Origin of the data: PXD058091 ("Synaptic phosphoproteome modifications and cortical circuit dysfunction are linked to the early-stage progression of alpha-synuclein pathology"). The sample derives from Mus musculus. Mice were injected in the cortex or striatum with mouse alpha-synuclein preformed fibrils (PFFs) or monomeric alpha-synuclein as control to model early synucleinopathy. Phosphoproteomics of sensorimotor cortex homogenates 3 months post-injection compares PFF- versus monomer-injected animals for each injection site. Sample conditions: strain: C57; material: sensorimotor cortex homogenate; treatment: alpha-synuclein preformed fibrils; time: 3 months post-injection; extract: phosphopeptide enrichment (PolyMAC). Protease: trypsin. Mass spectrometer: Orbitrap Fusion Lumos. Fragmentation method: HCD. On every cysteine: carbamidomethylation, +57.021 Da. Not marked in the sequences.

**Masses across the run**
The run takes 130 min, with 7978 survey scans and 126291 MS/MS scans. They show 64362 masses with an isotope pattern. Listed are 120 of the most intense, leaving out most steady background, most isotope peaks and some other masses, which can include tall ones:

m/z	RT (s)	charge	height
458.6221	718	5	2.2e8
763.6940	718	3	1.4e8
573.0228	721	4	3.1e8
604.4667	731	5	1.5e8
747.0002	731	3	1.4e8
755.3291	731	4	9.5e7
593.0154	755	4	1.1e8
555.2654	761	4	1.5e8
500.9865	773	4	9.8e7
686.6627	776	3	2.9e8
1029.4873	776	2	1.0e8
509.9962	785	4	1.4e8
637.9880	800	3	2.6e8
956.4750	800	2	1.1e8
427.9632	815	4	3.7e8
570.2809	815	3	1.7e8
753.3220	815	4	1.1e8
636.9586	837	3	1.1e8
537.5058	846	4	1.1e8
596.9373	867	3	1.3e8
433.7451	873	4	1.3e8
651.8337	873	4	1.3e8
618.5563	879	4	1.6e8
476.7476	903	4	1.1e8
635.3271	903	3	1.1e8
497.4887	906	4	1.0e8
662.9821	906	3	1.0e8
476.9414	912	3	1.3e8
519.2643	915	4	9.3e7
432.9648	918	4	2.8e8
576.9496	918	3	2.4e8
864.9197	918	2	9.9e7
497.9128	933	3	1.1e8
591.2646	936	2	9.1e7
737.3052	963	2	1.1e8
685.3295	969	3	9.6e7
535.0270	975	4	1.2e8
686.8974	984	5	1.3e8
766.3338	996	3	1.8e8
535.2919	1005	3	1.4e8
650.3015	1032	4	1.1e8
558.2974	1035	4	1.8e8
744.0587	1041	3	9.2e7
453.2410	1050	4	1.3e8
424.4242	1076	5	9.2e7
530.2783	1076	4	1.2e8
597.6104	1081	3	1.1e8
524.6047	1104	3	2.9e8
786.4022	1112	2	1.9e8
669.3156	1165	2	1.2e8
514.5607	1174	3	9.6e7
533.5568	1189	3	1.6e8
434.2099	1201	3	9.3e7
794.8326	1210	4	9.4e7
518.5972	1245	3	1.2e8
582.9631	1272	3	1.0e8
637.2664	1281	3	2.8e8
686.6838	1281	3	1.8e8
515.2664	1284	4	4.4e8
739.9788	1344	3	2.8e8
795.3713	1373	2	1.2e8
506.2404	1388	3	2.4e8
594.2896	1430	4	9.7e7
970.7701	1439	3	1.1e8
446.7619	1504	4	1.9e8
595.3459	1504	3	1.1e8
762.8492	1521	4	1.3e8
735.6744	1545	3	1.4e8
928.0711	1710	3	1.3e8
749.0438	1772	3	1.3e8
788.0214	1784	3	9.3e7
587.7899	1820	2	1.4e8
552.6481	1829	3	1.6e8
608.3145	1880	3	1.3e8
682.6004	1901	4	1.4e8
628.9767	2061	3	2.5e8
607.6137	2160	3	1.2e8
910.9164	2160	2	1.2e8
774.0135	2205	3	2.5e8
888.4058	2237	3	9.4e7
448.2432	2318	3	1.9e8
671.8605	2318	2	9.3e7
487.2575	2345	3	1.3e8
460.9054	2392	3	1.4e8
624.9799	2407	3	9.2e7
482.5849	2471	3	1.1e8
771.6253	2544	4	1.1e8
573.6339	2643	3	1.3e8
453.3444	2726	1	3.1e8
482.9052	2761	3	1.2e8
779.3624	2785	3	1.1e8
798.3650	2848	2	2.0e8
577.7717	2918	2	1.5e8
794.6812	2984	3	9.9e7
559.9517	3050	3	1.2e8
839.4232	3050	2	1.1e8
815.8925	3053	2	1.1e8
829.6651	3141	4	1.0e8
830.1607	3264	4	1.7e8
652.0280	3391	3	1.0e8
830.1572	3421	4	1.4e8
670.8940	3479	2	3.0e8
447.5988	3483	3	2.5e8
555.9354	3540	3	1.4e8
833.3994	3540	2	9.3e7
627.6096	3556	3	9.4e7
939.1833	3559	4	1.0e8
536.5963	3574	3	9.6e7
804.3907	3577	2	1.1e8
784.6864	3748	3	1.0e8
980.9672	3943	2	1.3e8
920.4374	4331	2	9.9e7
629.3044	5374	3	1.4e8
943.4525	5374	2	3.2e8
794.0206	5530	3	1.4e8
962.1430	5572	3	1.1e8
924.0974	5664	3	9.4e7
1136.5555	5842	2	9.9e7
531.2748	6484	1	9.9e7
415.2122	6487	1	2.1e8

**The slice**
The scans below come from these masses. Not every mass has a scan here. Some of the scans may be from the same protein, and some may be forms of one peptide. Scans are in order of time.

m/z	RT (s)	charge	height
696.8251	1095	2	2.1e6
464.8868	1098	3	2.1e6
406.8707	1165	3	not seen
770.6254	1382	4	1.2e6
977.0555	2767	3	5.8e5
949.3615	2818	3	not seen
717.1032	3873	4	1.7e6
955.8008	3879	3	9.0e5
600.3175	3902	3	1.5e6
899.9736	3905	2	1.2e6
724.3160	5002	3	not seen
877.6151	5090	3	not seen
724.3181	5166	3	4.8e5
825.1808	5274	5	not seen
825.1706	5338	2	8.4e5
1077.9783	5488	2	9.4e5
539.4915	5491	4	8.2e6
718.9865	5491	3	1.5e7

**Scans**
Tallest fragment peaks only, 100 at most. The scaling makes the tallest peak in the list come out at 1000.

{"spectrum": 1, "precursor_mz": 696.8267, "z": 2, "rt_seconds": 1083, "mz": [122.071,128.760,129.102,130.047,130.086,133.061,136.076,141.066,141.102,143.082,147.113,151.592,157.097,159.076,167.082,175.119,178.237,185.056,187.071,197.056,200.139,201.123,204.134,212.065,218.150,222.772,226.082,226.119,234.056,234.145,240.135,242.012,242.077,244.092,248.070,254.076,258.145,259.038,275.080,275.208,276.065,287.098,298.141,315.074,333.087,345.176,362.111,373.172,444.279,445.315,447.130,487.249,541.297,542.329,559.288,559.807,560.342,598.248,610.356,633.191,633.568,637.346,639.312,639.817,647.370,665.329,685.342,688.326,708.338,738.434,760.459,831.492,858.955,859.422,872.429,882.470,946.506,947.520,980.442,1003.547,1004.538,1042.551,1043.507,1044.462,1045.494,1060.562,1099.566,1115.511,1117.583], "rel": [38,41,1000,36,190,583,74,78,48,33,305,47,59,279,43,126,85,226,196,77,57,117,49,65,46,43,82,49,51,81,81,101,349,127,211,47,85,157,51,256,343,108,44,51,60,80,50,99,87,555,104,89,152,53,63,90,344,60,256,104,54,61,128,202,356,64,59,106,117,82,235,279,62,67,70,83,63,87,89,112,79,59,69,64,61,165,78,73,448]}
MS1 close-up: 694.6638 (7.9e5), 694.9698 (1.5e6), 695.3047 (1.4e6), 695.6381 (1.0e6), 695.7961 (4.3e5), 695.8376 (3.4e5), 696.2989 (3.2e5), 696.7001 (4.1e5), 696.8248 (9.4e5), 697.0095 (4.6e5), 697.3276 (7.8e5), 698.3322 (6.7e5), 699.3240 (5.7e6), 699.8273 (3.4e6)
Candidate: DCGGGDALSN[Deamidated]GIKK [0.99]
Protein: Oxysterol-binding protein-related protein 1 (Osbpl1a, Q91XL9)
Annotation: y1-H2O (129.102), y4 (445.315), y12 (1117.583), y6 (647.370), y5 (560.342), b2 (276.065), y1 (147.113), y8 (831.492), y2 (275.208), y7 (760.459), a2 (248.070), y1-NH3 (130.086), y11 (1060.562), y13 2+ (639.312), int(GDA) (244.092), y10 (1003.547), int(GGGD) (287.098), b7 (633.191), b5 (447.130), int(LSN[Deamidated]G) (373.172), y12-H2O (1099.566), y12 2+ (559.288), b3 (333.087), y11-H2O (1042.551), int(CGG) (275.080), b3-H2O (315.074)

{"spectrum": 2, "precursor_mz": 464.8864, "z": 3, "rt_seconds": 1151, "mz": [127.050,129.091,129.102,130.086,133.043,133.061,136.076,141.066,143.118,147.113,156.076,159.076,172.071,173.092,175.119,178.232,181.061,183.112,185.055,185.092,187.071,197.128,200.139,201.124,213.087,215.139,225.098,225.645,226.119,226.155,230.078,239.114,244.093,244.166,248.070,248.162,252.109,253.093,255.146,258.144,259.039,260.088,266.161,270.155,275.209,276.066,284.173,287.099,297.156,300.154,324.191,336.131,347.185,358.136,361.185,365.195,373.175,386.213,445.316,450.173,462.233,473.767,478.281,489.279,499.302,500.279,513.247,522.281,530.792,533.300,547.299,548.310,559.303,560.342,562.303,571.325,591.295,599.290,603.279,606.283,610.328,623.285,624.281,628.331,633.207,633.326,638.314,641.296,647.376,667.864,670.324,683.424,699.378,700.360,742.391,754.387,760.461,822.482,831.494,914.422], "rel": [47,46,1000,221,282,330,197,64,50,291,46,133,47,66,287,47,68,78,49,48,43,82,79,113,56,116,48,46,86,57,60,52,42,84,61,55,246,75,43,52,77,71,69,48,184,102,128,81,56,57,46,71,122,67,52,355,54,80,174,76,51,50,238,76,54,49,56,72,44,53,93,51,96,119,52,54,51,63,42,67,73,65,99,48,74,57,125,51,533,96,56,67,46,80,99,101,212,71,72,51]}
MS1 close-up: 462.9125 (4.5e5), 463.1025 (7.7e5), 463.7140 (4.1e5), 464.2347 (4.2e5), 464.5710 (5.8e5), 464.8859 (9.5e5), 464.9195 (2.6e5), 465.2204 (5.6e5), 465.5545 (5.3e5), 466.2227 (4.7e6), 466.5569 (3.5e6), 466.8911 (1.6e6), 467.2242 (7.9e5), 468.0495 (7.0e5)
The same neutral mass as scan 1, in a different charge state. Recurring here: scan 1's b2, y1, y2, y4, y5, y6, y7 and y8.
Candidate: DCGGGDALSN[Deamidated]GIKK [0.99]
Protein: Oxysterol-binding protein-related protein 1 (Osbpl1a, Q91XL9)
Annotation: y1-H2O (129.102), y6 (647.376), y1 (147.113), imm C(cam) (133.043), y1-NH3 (130.086), y7 (760.461), y2 (275.209), y4 (445.316), y5 (560.342), b2 (276.066), y12 2+ (559.303), int(GGGD) (287.099), y11-NH3 2+ (522.281), y8 (831.494), int(SN[Deamidated]G) (260.088), a2 (248.070), int(GGD) (230.078), int(LSN[Deamidated]G) (373.175), y9 2+ (473.767), int(GGG) (172.071), y6 2+ (324.191), y11 2+ (530.792), int(GDA) (244.093)

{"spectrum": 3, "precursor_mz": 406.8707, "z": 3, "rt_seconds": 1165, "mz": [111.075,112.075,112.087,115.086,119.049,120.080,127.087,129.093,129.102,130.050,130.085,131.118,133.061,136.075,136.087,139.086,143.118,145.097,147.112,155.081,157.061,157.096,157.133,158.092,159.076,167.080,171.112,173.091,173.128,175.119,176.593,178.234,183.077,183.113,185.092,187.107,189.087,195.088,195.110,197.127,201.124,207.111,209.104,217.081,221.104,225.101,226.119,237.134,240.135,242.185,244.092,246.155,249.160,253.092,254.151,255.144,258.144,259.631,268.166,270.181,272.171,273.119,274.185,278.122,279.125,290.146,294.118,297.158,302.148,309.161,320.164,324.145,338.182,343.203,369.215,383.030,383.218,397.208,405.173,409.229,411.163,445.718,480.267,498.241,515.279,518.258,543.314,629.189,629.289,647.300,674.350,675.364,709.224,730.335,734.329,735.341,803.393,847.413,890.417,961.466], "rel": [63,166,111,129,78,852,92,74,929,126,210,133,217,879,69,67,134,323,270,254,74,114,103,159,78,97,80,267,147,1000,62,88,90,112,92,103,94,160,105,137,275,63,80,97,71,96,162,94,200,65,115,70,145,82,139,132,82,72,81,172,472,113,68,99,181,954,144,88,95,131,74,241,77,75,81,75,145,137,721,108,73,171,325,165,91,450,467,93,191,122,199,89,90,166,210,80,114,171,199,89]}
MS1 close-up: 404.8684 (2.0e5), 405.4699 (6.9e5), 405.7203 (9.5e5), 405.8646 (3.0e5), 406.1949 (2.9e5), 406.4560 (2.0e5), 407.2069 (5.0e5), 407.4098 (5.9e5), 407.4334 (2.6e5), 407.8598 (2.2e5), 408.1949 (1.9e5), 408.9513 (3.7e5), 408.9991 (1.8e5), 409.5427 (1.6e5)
Candidate: DQKLSELDDR [0.99]
Protein: Vesicle-associated membrane protein 2 (Vamp2, P63044) (or a close relative)
Annotation: y1 (175.119), y2 (290.146), y3 (405.173), y4 (518.258), y6 (734.329), y5-H2O (629.289), y7 (847.413), y1-NH3 (158.092), y5 (647.300), b2 (244.092), y2-NH3 (273.119), imm R-NH3 (112.087), y4 2+ (259.631)

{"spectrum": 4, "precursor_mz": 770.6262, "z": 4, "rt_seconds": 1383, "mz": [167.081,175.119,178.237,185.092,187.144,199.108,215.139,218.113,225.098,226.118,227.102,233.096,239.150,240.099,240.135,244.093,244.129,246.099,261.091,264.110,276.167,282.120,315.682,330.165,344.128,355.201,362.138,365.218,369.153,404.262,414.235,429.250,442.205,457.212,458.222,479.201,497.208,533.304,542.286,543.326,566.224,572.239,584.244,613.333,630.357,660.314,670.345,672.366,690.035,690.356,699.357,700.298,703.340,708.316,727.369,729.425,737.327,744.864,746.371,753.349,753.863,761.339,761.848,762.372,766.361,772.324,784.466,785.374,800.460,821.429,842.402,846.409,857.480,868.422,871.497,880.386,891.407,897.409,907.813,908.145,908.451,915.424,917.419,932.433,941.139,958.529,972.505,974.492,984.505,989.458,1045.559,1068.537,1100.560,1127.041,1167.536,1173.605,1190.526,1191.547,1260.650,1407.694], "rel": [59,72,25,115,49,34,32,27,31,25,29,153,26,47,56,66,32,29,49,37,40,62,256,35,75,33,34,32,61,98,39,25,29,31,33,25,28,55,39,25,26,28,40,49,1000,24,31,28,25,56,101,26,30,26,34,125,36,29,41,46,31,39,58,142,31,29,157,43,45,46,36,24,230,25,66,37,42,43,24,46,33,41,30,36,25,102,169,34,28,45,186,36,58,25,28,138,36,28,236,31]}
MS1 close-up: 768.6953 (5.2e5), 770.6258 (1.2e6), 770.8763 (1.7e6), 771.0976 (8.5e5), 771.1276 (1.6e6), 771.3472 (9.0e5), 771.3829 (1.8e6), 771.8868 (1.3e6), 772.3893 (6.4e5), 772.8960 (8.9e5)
Candidate: unidentified

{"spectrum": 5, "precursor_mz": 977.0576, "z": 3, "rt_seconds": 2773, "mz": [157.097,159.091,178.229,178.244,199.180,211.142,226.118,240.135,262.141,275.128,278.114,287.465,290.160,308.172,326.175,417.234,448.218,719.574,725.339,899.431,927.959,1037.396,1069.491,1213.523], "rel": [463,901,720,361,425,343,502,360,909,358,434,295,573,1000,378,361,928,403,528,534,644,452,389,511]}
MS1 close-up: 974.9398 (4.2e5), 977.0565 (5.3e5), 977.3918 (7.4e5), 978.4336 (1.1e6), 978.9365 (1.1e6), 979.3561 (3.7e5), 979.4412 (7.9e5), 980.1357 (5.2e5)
Candidate: not identified

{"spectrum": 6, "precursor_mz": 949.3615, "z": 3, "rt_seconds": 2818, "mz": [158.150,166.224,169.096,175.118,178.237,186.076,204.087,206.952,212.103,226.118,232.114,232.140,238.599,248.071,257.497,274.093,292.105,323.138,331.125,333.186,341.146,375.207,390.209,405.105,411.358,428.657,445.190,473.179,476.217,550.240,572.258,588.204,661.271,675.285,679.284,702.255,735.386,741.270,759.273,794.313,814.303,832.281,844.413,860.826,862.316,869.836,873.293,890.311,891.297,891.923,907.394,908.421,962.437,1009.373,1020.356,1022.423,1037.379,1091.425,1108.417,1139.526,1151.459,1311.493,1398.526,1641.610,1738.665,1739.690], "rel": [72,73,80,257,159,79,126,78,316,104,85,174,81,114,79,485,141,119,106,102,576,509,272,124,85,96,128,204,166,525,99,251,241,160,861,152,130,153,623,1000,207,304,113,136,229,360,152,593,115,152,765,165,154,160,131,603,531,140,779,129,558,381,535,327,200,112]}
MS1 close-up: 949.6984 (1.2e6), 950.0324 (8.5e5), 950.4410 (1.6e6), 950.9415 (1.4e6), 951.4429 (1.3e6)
Candidate: DGYHDNGMFAPGGESCEDIDECGTGR [0.99]
Protein: Protein kinase C-binding protein NELL2 (Nell2, Q61220)
Annotation: y7 (794.313), y6 (679.284), b10 (1108.417), y8 (907.394), b7 (759.273), y9 (1022.423), b8 (890.311), int(PGGE) (341.146), y10 (1151.459), y12 (1398.526), b9 (1037.379), y5 (550.240), y11 (1311.493), y16 2+ (869.836), y15 (1641.610), int(PGG) (212.103), y4 (390.209), y1 (175.118), b5 (588.204), y6-H2O (661.271), a8 (862.316), b4 (473.179), y16 (1738.665), y2 (232.140), y16-H2O 2+ (860.826), b9-NH3 (1020.356), int(CED) (405.105), int(SC) (248.071), int(GGES) (331.125), int(APG) (226.118), y3 (333.186), int(AP) (169.096)

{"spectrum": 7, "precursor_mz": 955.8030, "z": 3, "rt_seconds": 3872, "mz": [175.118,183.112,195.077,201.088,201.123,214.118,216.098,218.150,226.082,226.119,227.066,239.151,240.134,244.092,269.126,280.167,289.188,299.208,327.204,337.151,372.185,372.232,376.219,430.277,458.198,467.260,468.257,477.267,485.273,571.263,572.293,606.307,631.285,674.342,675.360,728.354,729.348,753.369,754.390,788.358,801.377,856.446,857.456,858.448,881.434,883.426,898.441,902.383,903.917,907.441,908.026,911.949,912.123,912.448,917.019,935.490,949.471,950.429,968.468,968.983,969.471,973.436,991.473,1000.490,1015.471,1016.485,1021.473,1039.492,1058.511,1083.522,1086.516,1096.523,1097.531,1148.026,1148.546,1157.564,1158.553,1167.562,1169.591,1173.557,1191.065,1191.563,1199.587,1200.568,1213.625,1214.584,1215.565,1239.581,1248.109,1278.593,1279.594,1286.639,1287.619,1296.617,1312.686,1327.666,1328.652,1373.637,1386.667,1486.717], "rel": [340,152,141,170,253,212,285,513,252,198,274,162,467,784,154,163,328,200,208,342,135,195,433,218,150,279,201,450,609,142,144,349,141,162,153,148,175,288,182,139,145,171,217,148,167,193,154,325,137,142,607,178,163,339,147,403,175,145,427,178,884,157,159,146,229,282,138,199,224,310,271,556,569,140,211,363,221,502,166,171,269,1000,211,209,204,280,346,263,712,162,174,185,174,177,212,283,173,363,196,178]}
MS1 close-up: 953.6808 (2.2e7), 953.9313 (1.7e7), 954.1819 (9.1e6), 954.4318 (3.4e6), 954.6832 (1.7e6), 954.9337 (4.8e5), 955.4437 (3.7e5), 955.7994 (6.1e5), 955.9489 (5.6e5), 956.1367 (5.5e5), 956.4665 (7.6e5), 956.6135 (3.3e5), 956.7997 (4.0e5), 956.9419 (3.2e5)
Candidate: DQKLSELDDRADALQAGASQFETSAAK [0.99]
Protein: Vesicle-associated membrane protein 2 (Vamp2, P63044) (or a close relative)
Annotation: b2 (244.092), b4 (485.273), y11 iso1 (1097.531), y11 (1096.523), y2 (218.150), y12 (1167.562), y5 (477.267), y4 (376.219), y9 (968.468), y6 (606.307), b8-NH3 (912.448), y3 (289.188), y7 (753.369), a2 (216.098), b4-H2O (467.260), b2-NH3 (227.066), y23 2+ (1191.065), y2-NH3 (201.123), b2-H2O (226.082), b10 (1200.568), y10 (1039.492), b12 (1386.667), y19 2+ (968.983), b18 2+ (949.471), b13 2+ (729.348), y13-NH3 iso1 (1279.594), y8 (881.434), y13-NH3 (1278.593), int(DDRA) (458.198), b5 (572.293), b3 (372.185)

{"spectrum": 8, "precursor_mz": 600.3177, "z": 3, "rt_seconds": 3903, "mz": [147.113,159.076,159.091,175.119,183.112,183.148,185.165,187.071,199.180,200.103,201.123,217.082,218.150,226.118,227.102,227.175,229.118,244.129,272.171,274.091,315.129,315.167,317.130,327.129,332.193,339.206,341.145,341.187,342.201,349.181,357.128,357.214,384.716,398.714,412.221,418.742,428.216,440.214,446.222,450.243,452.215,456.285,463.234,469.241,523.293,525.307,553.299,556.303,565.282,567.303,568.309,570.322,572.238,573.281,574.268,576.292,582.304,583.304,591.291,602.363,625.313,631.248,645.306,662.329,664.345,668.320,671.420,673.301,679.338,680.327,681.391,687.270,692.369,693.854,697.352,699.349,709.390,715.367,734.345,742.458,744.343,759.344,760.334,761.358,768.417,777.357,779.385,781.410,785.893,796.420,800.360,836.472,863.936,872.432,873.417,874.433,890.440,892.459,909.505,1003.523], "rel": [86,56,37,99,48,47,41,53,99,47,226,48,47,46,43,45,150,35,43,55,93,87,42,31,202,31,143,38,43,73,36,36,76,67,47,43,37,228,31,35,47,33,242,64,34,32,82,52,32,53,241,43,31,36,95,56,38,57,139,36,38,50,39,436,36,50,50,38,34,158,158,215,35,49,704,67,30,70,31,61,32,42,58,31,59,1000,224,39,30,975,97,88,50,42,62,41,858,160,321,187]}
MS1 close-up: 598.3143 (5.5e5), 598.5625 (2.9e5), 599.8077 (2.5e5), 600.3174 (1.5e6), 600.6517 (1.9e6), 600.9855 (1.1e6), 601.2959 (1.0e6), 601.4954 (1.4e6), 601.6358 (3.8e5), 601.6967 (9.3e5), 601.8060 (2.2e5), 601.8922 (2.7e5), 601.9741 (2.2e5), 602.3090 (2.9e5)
Candidate: DLKPENVLLDAQMNAK [0.99]
Protein: 5'-AMP-activated protein kinase catalytic subunit alpha-2 (Prkaa2, Q8BRK8)
Annotation: y7 (777.357), b7 (796.420), y8 (890.440), b6 (697.352), y6 (662.329), b8 (909.505), y4 (463.234), int(PENV) (440.214), a2 (201.123), y3 (332.193), y9 (1003.523), b6-NH3 (680.327), b2 (229.118), int(PEN) (341.145), y5 (591.291), int(LL-CO) (199.180), y5-NH3 (574.268), int(DAQ) (315.129), y3-NH3 (315.167), y1 (147.113), int(PENVL) (553.299), b6 2+ (349.181), b7 2+ (398.714), int(KPEN) (469.241), y8-NH3 (873.417), y7-NH3 (760.334), b5 (583.304), int(DA-CO) (159.076), int(DA) (187.071), y2 (218.150), int(AQ) (200.103), int(LL) (227.175), int(PE) (227.102), int(LLD) (342.201), y7-H2O (759.344), int(MNA) (317.130), y8-H2O (872.432), y6-NH3 (645.306), int(LDAQ) (428.216), b3 (357.214), b6-H2O (679.338), b3-H2O (339.206)
Another precursor seems to contribute: DRANDDLLSEFPDKFGSCVPHTTRPK (5+), giving b5 (572.238), y5 (602.363), b6 (687.270), y7 (836.472)

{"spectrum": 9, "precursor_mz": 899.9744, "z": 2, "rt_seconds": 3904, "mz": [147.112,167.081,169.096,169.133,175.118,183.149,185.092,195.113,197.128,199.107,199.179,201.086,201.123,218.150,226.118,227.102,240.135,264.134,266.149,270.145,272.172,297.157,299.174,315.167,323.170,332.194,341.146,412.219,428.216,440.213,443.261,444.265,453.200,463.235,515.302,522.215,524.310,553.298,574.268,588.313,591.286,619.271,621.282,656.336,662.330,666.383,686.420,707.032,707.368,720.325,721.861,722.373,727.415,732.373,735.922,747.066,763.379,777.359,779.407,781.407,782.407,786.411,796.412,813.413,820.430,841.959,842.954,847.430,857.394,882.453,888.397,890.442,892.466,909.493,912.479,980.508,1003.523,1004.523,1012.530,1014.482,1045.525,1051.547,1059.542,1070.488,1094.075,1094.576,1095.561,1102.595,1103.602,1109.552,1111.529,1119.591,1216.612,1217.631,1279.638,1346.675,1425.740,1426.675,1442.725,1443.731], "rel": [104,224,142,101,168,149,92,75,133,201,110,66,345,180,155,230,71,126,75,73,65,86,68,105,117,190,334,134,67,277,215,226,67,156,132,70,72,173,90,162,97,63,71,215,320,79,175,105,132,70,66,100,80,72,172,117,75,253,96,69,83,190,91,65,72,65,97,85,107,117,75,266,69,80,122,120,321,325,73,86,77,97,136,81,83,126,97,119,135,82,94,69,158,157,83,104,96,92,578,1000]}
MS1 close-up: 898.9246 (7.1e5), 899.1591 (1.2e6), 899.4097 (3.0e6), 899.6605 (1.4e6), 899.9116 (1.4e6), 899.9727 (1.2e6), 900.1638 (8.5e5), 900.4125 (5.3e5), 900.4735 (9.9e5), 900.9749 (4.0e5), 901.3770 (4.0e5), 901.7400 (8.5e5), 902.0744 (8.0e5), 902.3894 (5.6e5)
Same neutral mass as scan 8, in a different charge state and at about the same time. Recurring here: that scan's y2, y3, y4, y5, y6, y7, y8 and y9.
Candidate: DLKPENVLLDAQMNAK [0.99]
Protein: 5'-AMP-activated protein kinase catalytic subunit alpha-2 (Prkaa2, Q8BRK8)
Annotation: y13 iso1 (1443.731), y13 (1442.725), a2 (201.123), int(PEN) (341.146), y9 iso1 (1004.523), y9 (1003.523), y6 (662.330), int(PENV) (440.213), y8 (890.442), y7 (777.359), y3 (332.194), y2 (218.150), int(PENVL) (553.298), y11 (1216.612), y4 (463.235), y10 iso1 (1103.602), y10 (1102.595), y3-NH3 (315.167), y1 (147.112), y5 (591.286), b7-NH3 (779.407), b7 (796.412), y5-NH3 (574.268), b14-H2O 2+ (782.407), b8 (909.493), int(PENVLL) (666.383), b8-NH3 (892.466), b10-H2O (1119.591), int(LDAQ) (428.216), y13 2+ (721.861)

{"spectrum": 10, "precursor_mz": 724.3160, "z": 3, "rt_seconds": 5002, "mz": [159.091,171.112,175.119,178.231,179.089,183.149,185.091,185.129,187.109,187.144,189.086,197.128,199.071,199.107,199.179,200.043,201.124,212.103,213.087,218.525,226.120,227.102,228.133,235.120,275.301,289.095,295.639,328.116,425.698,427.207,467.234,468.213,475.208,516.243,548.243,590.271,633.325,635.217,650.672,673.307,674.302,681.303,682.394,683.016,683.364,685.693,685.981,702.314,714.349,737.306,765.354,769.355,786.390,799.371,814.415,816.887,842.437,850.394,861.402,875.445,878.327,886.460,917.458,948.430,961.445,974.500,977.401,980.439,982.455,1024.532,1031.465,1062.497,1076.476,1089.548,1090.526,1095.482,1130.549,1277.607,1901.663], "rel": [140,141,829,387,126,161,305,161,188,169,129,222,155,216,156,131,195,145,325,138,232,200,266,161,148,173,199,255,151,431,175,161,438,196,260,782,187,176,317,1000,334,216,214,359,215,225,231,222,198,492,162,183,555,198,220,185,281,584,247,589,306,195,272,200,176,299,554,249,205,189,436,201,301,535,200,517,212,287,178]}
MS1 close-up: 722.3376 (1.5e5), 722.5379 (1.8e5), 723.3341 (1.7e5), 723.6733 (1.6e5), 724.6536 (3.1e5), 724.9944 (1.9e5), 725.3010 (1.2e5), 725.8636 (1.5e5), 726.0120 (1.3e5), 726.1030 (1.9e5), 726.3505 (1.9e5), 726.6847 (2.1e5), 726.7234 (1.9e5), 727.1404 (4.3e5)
Candidate: DPDCFKDVVNMLM[Oxidation]YHDR [0.99]
Protein: Glycogen phosphorylase, brain form (Pygb, Q8CI94)
Annotation: y5-CH4SO (673.307), y1 (175.119), y4 (590.271), y6 (850.394), y6-CH4SO (786.390), b8 (977.401), y8 (1095.482), y5 (737.306), y3 (427.207), b2 (213.087), b7 (878.327), a2 (185.091), b9 (1076.476), y8 2+ (548.243), b3 (328.116), y16 3+ (685.981), y9-CH4SO (1130.549), y4 2+ (295.639), y8-CH4SO 2+ (516.243), b5 (635.217), y6 2+ (425.698)

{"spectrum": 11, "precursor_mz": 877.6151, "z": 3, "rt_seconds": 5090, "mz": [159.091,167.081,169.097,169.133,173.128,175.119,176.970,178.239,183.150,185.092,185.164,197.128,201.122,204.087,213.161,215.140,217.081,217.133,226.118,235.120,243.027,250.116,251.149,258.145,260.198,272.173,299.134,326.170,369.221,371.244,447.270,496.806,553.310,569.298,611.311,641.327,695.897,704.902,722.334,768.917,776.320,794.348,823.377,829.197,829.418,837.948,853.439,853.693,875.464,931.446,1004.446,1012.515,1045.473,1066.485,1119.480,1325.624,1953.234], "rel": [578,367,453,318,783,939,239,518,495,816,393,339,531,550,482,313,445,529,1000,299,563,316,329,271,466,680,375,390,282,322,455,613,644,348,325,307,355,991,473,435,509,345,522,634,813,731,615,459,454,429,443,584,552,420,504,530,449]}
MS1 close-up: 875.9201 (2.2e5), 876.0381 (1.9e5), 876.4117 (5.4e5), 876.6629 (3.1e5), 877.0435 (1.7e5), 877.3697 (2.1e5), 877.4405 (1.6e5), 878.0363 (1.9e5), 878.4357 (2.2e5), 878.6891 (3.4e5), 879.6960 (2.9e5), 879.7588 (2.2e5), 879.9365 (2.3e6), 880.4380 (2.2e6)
Candidate: no peptide assigned

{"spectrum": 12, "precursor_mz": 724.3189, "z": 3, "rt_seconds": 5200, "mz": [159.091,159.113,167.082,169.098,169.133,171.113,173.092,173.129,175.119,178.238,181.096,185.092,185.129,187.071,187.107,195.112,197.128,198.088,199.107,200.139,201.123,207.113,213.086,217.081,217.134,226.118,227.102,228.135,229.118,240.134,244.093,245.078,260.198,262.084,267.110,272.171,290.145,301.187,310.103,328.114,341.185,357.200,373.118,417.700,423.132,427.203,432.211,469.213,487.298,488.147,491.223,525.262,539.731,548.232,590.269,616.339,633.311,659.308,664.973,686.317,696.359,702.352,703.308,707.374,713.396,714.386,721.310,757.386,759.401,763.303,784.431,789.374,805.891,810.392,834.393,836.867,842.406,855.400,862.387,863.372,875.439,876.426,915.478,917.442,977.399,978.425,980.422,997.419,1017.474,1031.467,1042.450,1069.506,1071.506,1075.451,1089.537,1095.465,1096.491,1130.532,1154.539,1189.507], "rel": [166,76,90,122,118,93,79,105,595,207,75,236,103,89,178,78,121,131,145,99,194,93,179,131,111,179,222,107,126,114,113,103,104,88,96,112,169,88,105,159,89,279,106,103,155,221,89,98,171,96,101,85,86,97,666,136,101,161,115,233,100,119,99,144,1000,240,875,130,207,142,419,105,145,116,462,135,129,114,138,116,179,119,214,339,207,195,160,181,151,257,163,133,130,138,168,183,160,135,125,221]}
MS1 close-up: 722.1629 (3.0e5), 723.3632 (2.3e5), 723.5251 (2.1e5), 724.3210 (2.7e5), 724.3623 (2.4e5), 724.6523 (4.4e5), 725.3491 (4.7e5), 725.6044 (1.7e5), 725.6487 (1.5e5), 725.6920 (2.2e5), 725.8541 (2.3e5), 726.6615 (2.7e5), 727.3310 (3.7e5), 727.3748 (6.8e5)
The same precursor as scan 10, but 3 min later. A modification may sit on another residue here, which would move the fragments between the two sites. The peaks in common include that scan's b2, b3, b8, y1, y3, y4, y8 and y8 2+.
Candidate: DPDCFKDVVNM[Oxidation]LMYHDR [0.99]
Protein: Glycogen phosphorylase, brain form (Pygb, Q8CI94)
Annotation: y5 (721.310), y4 (590.269), y1 (175.119), y6 (834.393), y8-CH4SO (1031.467), a2 (185.092), y3 (427.203), b8 (977.399), y8 (1095.465), b2 (213.086), y2 (290.145), b3 (328.114), int(DCF) (423.132), b6 (763.303), y13 2+ (842.406), int(PDC) (373.118), b3-H2O (310.103), y6 2+ (417.700), y7 2+ (491.223), y5-H2O (703.308), y8 2+ (548.232), b4 (488.147), y8-NH3 2+ (539.731)

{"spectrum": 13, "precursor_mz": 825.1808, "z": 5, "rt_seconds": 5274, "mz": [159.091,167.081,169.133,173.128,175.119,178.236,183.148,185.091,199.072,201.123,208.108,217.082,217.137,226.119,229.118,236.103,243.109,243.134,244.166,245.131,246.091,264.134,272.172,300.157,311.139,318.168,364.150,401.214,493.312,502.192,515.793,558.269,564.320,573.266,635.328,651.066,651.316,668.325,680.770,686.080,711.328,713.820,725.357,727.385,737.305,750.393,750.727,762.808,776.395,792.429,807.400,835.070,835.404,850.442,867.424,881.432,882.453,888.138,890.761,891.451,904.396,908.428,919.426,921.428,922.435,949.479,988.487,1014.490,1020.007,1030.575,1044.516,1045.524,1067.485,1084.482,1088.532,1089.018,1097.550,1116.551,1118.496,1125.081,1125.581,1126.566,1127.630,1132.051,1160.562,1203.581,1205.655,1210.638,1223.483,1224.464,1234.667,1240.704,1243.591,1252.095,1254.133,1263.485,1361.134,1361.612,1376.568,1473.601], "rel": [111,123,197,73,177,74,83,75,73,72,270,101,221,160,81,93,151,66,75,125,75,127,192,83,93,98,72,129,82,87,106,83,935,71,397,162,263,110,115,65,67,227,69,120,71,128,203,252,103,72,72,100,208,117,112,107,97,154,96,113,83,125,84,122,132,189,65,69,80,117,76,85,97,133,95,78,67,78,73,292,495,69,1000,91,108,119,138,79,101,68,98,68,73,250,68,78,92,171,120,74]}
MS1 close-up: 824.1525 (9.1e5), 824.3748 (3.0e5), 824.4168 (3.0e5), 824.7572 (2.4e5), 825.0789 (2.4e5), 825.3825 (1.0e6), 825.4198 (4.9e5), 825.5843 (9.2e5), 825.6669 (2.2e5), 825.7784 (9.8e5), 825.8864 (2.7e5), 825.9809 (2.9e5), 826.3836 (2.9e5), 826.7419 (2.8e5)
Candidate: IMNQASEFYLASS[Phospho]PPSGSFMDDSAMHIPPGLKPHPER [0.65] or IMNQASEFYLAS[Phospho]SPPSGSFMDDSAMHIPPGLKPHPER [0.20]
The doubt is over which residue is modified.
Protein: 5'-AMP-activated protein kinase catalytic subunit alpha-2 (Prkaa2, Q8BRK8)
Annotation for the leading candidate: y10 (1127.630), y10 2+ (564.320), y5 (635.328), y23 2+ (1252.095), a2 (217.137), y23 3+ iso1 (835.404), y1 (175.119), b9 (1084.482), b8 iso1 (922.435), y3 (401.214), b2 (245.131), b8 (921.428), y22 2+ (1203.581), y9 (1030.575), y16 2+ (891.451), y24 3+ (867.424), y9 2+ (515.793), y23 3+ (835.070), y5 2+ (318.168), y16-H2O 2+ (882.453), b5 (558.269), b8-NH3 (904.396), int(PPGLK) (493.312), y23-NH3 2+ (1243.591), int(SEF) (364.150), int(PPSGSF) (573.266), y18 2+ (1014.490), y11 (1240.704)

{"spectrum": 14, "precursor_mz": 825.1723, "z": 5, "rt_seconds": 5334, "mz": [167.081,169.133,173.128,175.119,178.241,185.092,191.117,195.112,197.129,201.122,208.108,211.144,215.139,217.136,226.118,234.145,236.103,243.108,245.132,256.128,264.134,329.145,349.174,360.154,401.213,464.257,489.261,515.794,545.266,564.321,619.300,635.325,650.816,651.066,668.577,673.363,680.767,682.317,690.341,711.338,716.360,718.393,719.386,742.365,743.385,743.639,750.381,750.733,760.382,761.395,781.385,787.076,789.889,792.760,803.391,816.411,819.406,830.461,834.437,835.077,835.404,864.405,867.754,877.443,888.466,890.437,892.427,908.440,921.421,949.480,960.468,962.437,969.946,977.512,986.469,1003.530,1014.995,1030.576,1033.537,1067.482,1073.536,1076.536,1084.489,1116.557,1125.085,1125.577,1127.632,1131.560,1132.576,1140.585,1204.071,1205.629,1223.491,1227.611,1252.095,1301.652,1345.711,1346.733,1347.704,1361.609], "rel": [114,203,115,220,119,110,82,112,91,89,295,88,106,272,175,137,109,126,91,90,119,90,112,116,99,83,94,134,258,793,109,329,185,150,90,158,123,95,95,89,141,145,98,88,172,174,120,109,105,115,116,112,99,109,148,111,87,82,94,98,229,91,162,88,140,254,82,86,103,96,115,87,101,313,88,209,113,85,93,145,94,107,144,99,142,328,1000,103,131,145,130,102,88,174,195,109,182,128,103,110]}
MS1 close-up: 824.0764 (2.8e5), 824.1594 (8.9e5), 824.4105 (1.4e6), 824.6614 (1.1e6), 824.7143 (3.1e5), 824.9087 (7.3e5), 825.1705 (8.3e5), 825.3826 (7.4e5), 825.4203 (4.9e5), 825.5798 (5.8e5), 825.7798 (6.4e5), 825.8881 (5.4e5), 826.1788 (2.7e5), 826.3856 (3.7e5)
Candidate: IMNQASEFYLASS[Phospho]PPSGSFMDDSAMHIPPGLKPHPER [0.60] or IMNQASEFYLAS[Phospho]SPPSGSFMDDSAMHIPPGLKPHPER [0.20] or IMNQASEFY[Phospho]LASSPPSGSFMDDSAMHIPPGLKPHPER [0.05]
The doubt is over which residue is modified.
Protein: 5'-AMP-activated protein kinase catalytic subunit alpha-2 (Prkaa2, Q8BRK8)
Annotation for the leading candidate: y10 (1127.632), y10 2+ (564.321), y5 (635.325), a2 (217.136), y23 3+ iso1 (835.404), y1 (175.119), y23 2+ (1252.095), b9 (1084.489), y9 2+ (515.794), y20 2+ (1131.560), b8 (921.421), y3 (401.213), y23 3+ (835.077), b2 (245.132), int(PSGS) (329.145), y9 (1030.576)

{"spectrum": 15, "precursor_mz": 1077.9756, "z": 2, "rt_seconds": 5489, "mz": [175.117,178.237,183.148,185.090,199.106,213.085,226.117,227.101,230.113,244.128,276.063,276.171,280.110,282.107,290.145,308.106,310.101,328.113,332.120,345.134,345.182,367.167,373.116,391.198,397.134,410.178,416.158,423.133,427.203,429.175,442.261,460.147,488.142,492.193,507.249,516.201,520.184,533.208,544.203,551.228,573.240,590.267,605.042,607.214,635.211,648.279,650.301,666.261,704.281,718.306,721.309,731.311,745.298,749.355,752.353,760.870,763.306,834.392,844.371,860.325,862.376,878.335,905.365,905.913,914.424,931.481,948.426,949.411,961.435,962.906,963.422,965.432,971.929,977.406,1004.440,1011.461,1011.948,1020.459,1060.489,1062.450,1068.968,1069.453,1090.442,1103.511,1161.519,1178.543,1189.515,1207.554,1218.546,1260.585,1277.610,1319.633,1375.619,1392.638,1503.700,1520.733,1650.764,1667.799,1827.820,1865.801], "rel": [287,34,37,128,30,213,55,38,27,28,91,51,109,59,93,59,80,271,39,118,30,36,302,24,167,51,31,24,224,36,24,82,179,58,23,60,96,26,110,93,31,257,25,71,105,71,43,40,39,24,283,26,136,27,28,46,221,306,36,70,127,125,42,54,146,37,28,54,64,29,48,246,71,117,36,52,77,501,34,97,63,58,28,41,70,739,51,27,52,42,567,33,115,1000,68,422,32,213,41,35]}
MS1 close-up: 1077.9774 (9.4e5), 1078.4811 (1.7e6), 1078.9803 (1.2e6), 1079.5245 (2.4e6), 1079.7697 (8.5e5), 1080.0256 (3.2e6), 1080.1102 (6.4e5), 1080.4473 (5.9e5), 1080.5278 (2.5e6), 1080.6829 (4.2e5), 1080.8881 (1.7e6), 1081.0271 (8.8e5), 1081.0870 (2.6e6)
Compared with scan 10, the neutral mass is about 15.99 Da lighter. Recurring here: scan 10's b2, b3, b5, b7, b8, y1, y3 and y4. Moved by the same mass: scan 10's y5 to 721.309, y6 to 834.392.
Candidate: DPDCFKDVVNMLMYHDR [0.99]
Protein: Glycogen phosphorylase, brain form (Pygb, Q8CI94)
Annotation: y11 (1392.638), y9 (1178.543), y10 (1277.610), y16 2+ (1020.459), y12 (1520.733), y6 (834.392), int(PDC) (373.116), y1 (175.117), y5 (721.309), b3 (328.113), y4 (590.267), y7 (965.432), y3 (427.203), b6 (763.306), y13 (1667.799), b2 (213.085), b4 (488.142), y14 2+ (914.424), b6-H2O (745.298), a2 (185.090), b7 (878.335), b8 (977.406), y11-NH3 (1375.619), int(CF-CO) (280.110), b5 (635.211), y8-NH3 (1062.450), int(PDCF) (520.184), int(DCFK) (551.228), y2 (290.145), int(DC) (276.063), a4 (460.147), b3-H2O (310.101), y16-NH3 2+ (1011.948), y15 2+ (971.929), a5 (607.214), int(PDCFK) (648.279), y9-NH3 (1161.519), b7-H2O (860.325), y12-NH3 (1503.700), precursor-H2O 2+ (1068.968), int(CF) (308.106), precursor-NH3 2+ (1069.453), y14-NH3 2+ (905.913), a8 (949.411), y16-H2O 2+ (1011.461), y3-NH3 (410.178), int(FK) (276.171), y15-NH3 2+ (963.422), y12 2+ (760.870), y10-NH3 (1260.585), y14 (1827.820), y5-NH3 (704.281), b15 (1865.801), y13-NH3 (1650.764), y4-NH3 (573.240), int(YHD) (416.158), y12-NH3 2+ (752.353), int(KD) (244.128), int(FKD) (391.198), int(DCF) (423.133)

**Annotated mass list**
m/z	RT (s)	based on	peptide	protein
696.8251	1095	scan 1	DCGGGDALSN[Deamidated]GIKK	Osbpl1a
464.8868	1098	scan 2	DCGGGDALSN[Deamidated]GIKK	Osbpl1a
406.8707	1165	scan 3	DQKLSELDDR	Vamp2 (or a close relative)
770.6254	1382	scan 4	unknown	-
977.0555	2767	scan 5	unknown	-
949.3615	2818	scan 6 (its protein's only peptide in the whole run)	DGYHDNGMFAPGGESCEDIDECGTGR	Nell2 (rests on one peptide)
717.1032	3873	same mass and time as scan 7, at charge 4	DQKLSELDDRADALQAGASQFETSAAK	Vamp2 (or a close relative)
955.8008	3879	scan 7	DQKLSELDDRADALQAGASQFETSAAK	Vamp2 (or a close relative)
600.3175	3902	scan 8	DLKPENVLLDAQMNAK	Prkaa2
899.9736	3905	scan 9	DLKPENVLLDAQMNAK	Prkaa2
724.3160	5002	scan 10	DPDCFKDVVNMLM[Oxidation]YHDR	Pygb
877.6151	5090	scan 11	unknown	-
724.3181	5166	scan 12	DPDCFKDVVNM[Oxidation]LMYHDR	Pygb
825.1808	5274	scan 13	IMNQASEFYLASS[Phospho]PPSGSFMDDSAMHIPPGLKPHPER (site uncertain)	Prkaa2
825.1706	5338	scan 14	IMNQASEFYLASS[Phospho]PPSGSFMDDSAMHIPPGLKPHPER (site uncertain)	Prkaa2
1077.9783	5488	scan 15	DPDCFKDVVNMLMYHDR	Pygb
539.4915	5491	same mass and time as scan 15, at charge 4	DPDCFKDVVNMLMYHDR	Pygb
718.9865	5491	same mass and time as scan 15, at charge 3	DPDCFKDVVNMLMYHDR	Pygb

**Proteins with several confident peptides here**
- Scans 3 and 7: 2 peptides of Vesicle-associated membrane protein 2 (Vamp2, P63044). These scans cover residues 57-83 of its 116 residues. Each could also come from a close relative.
- Scans 8, 9, 13 and 14: 2 peptides of 5'-AMP-activated protein kinase catalytic subunit alpha-2 (Prkaa2, Q8BRK8). These scans cover residues 139-154 and 333-369 of its 552 residues.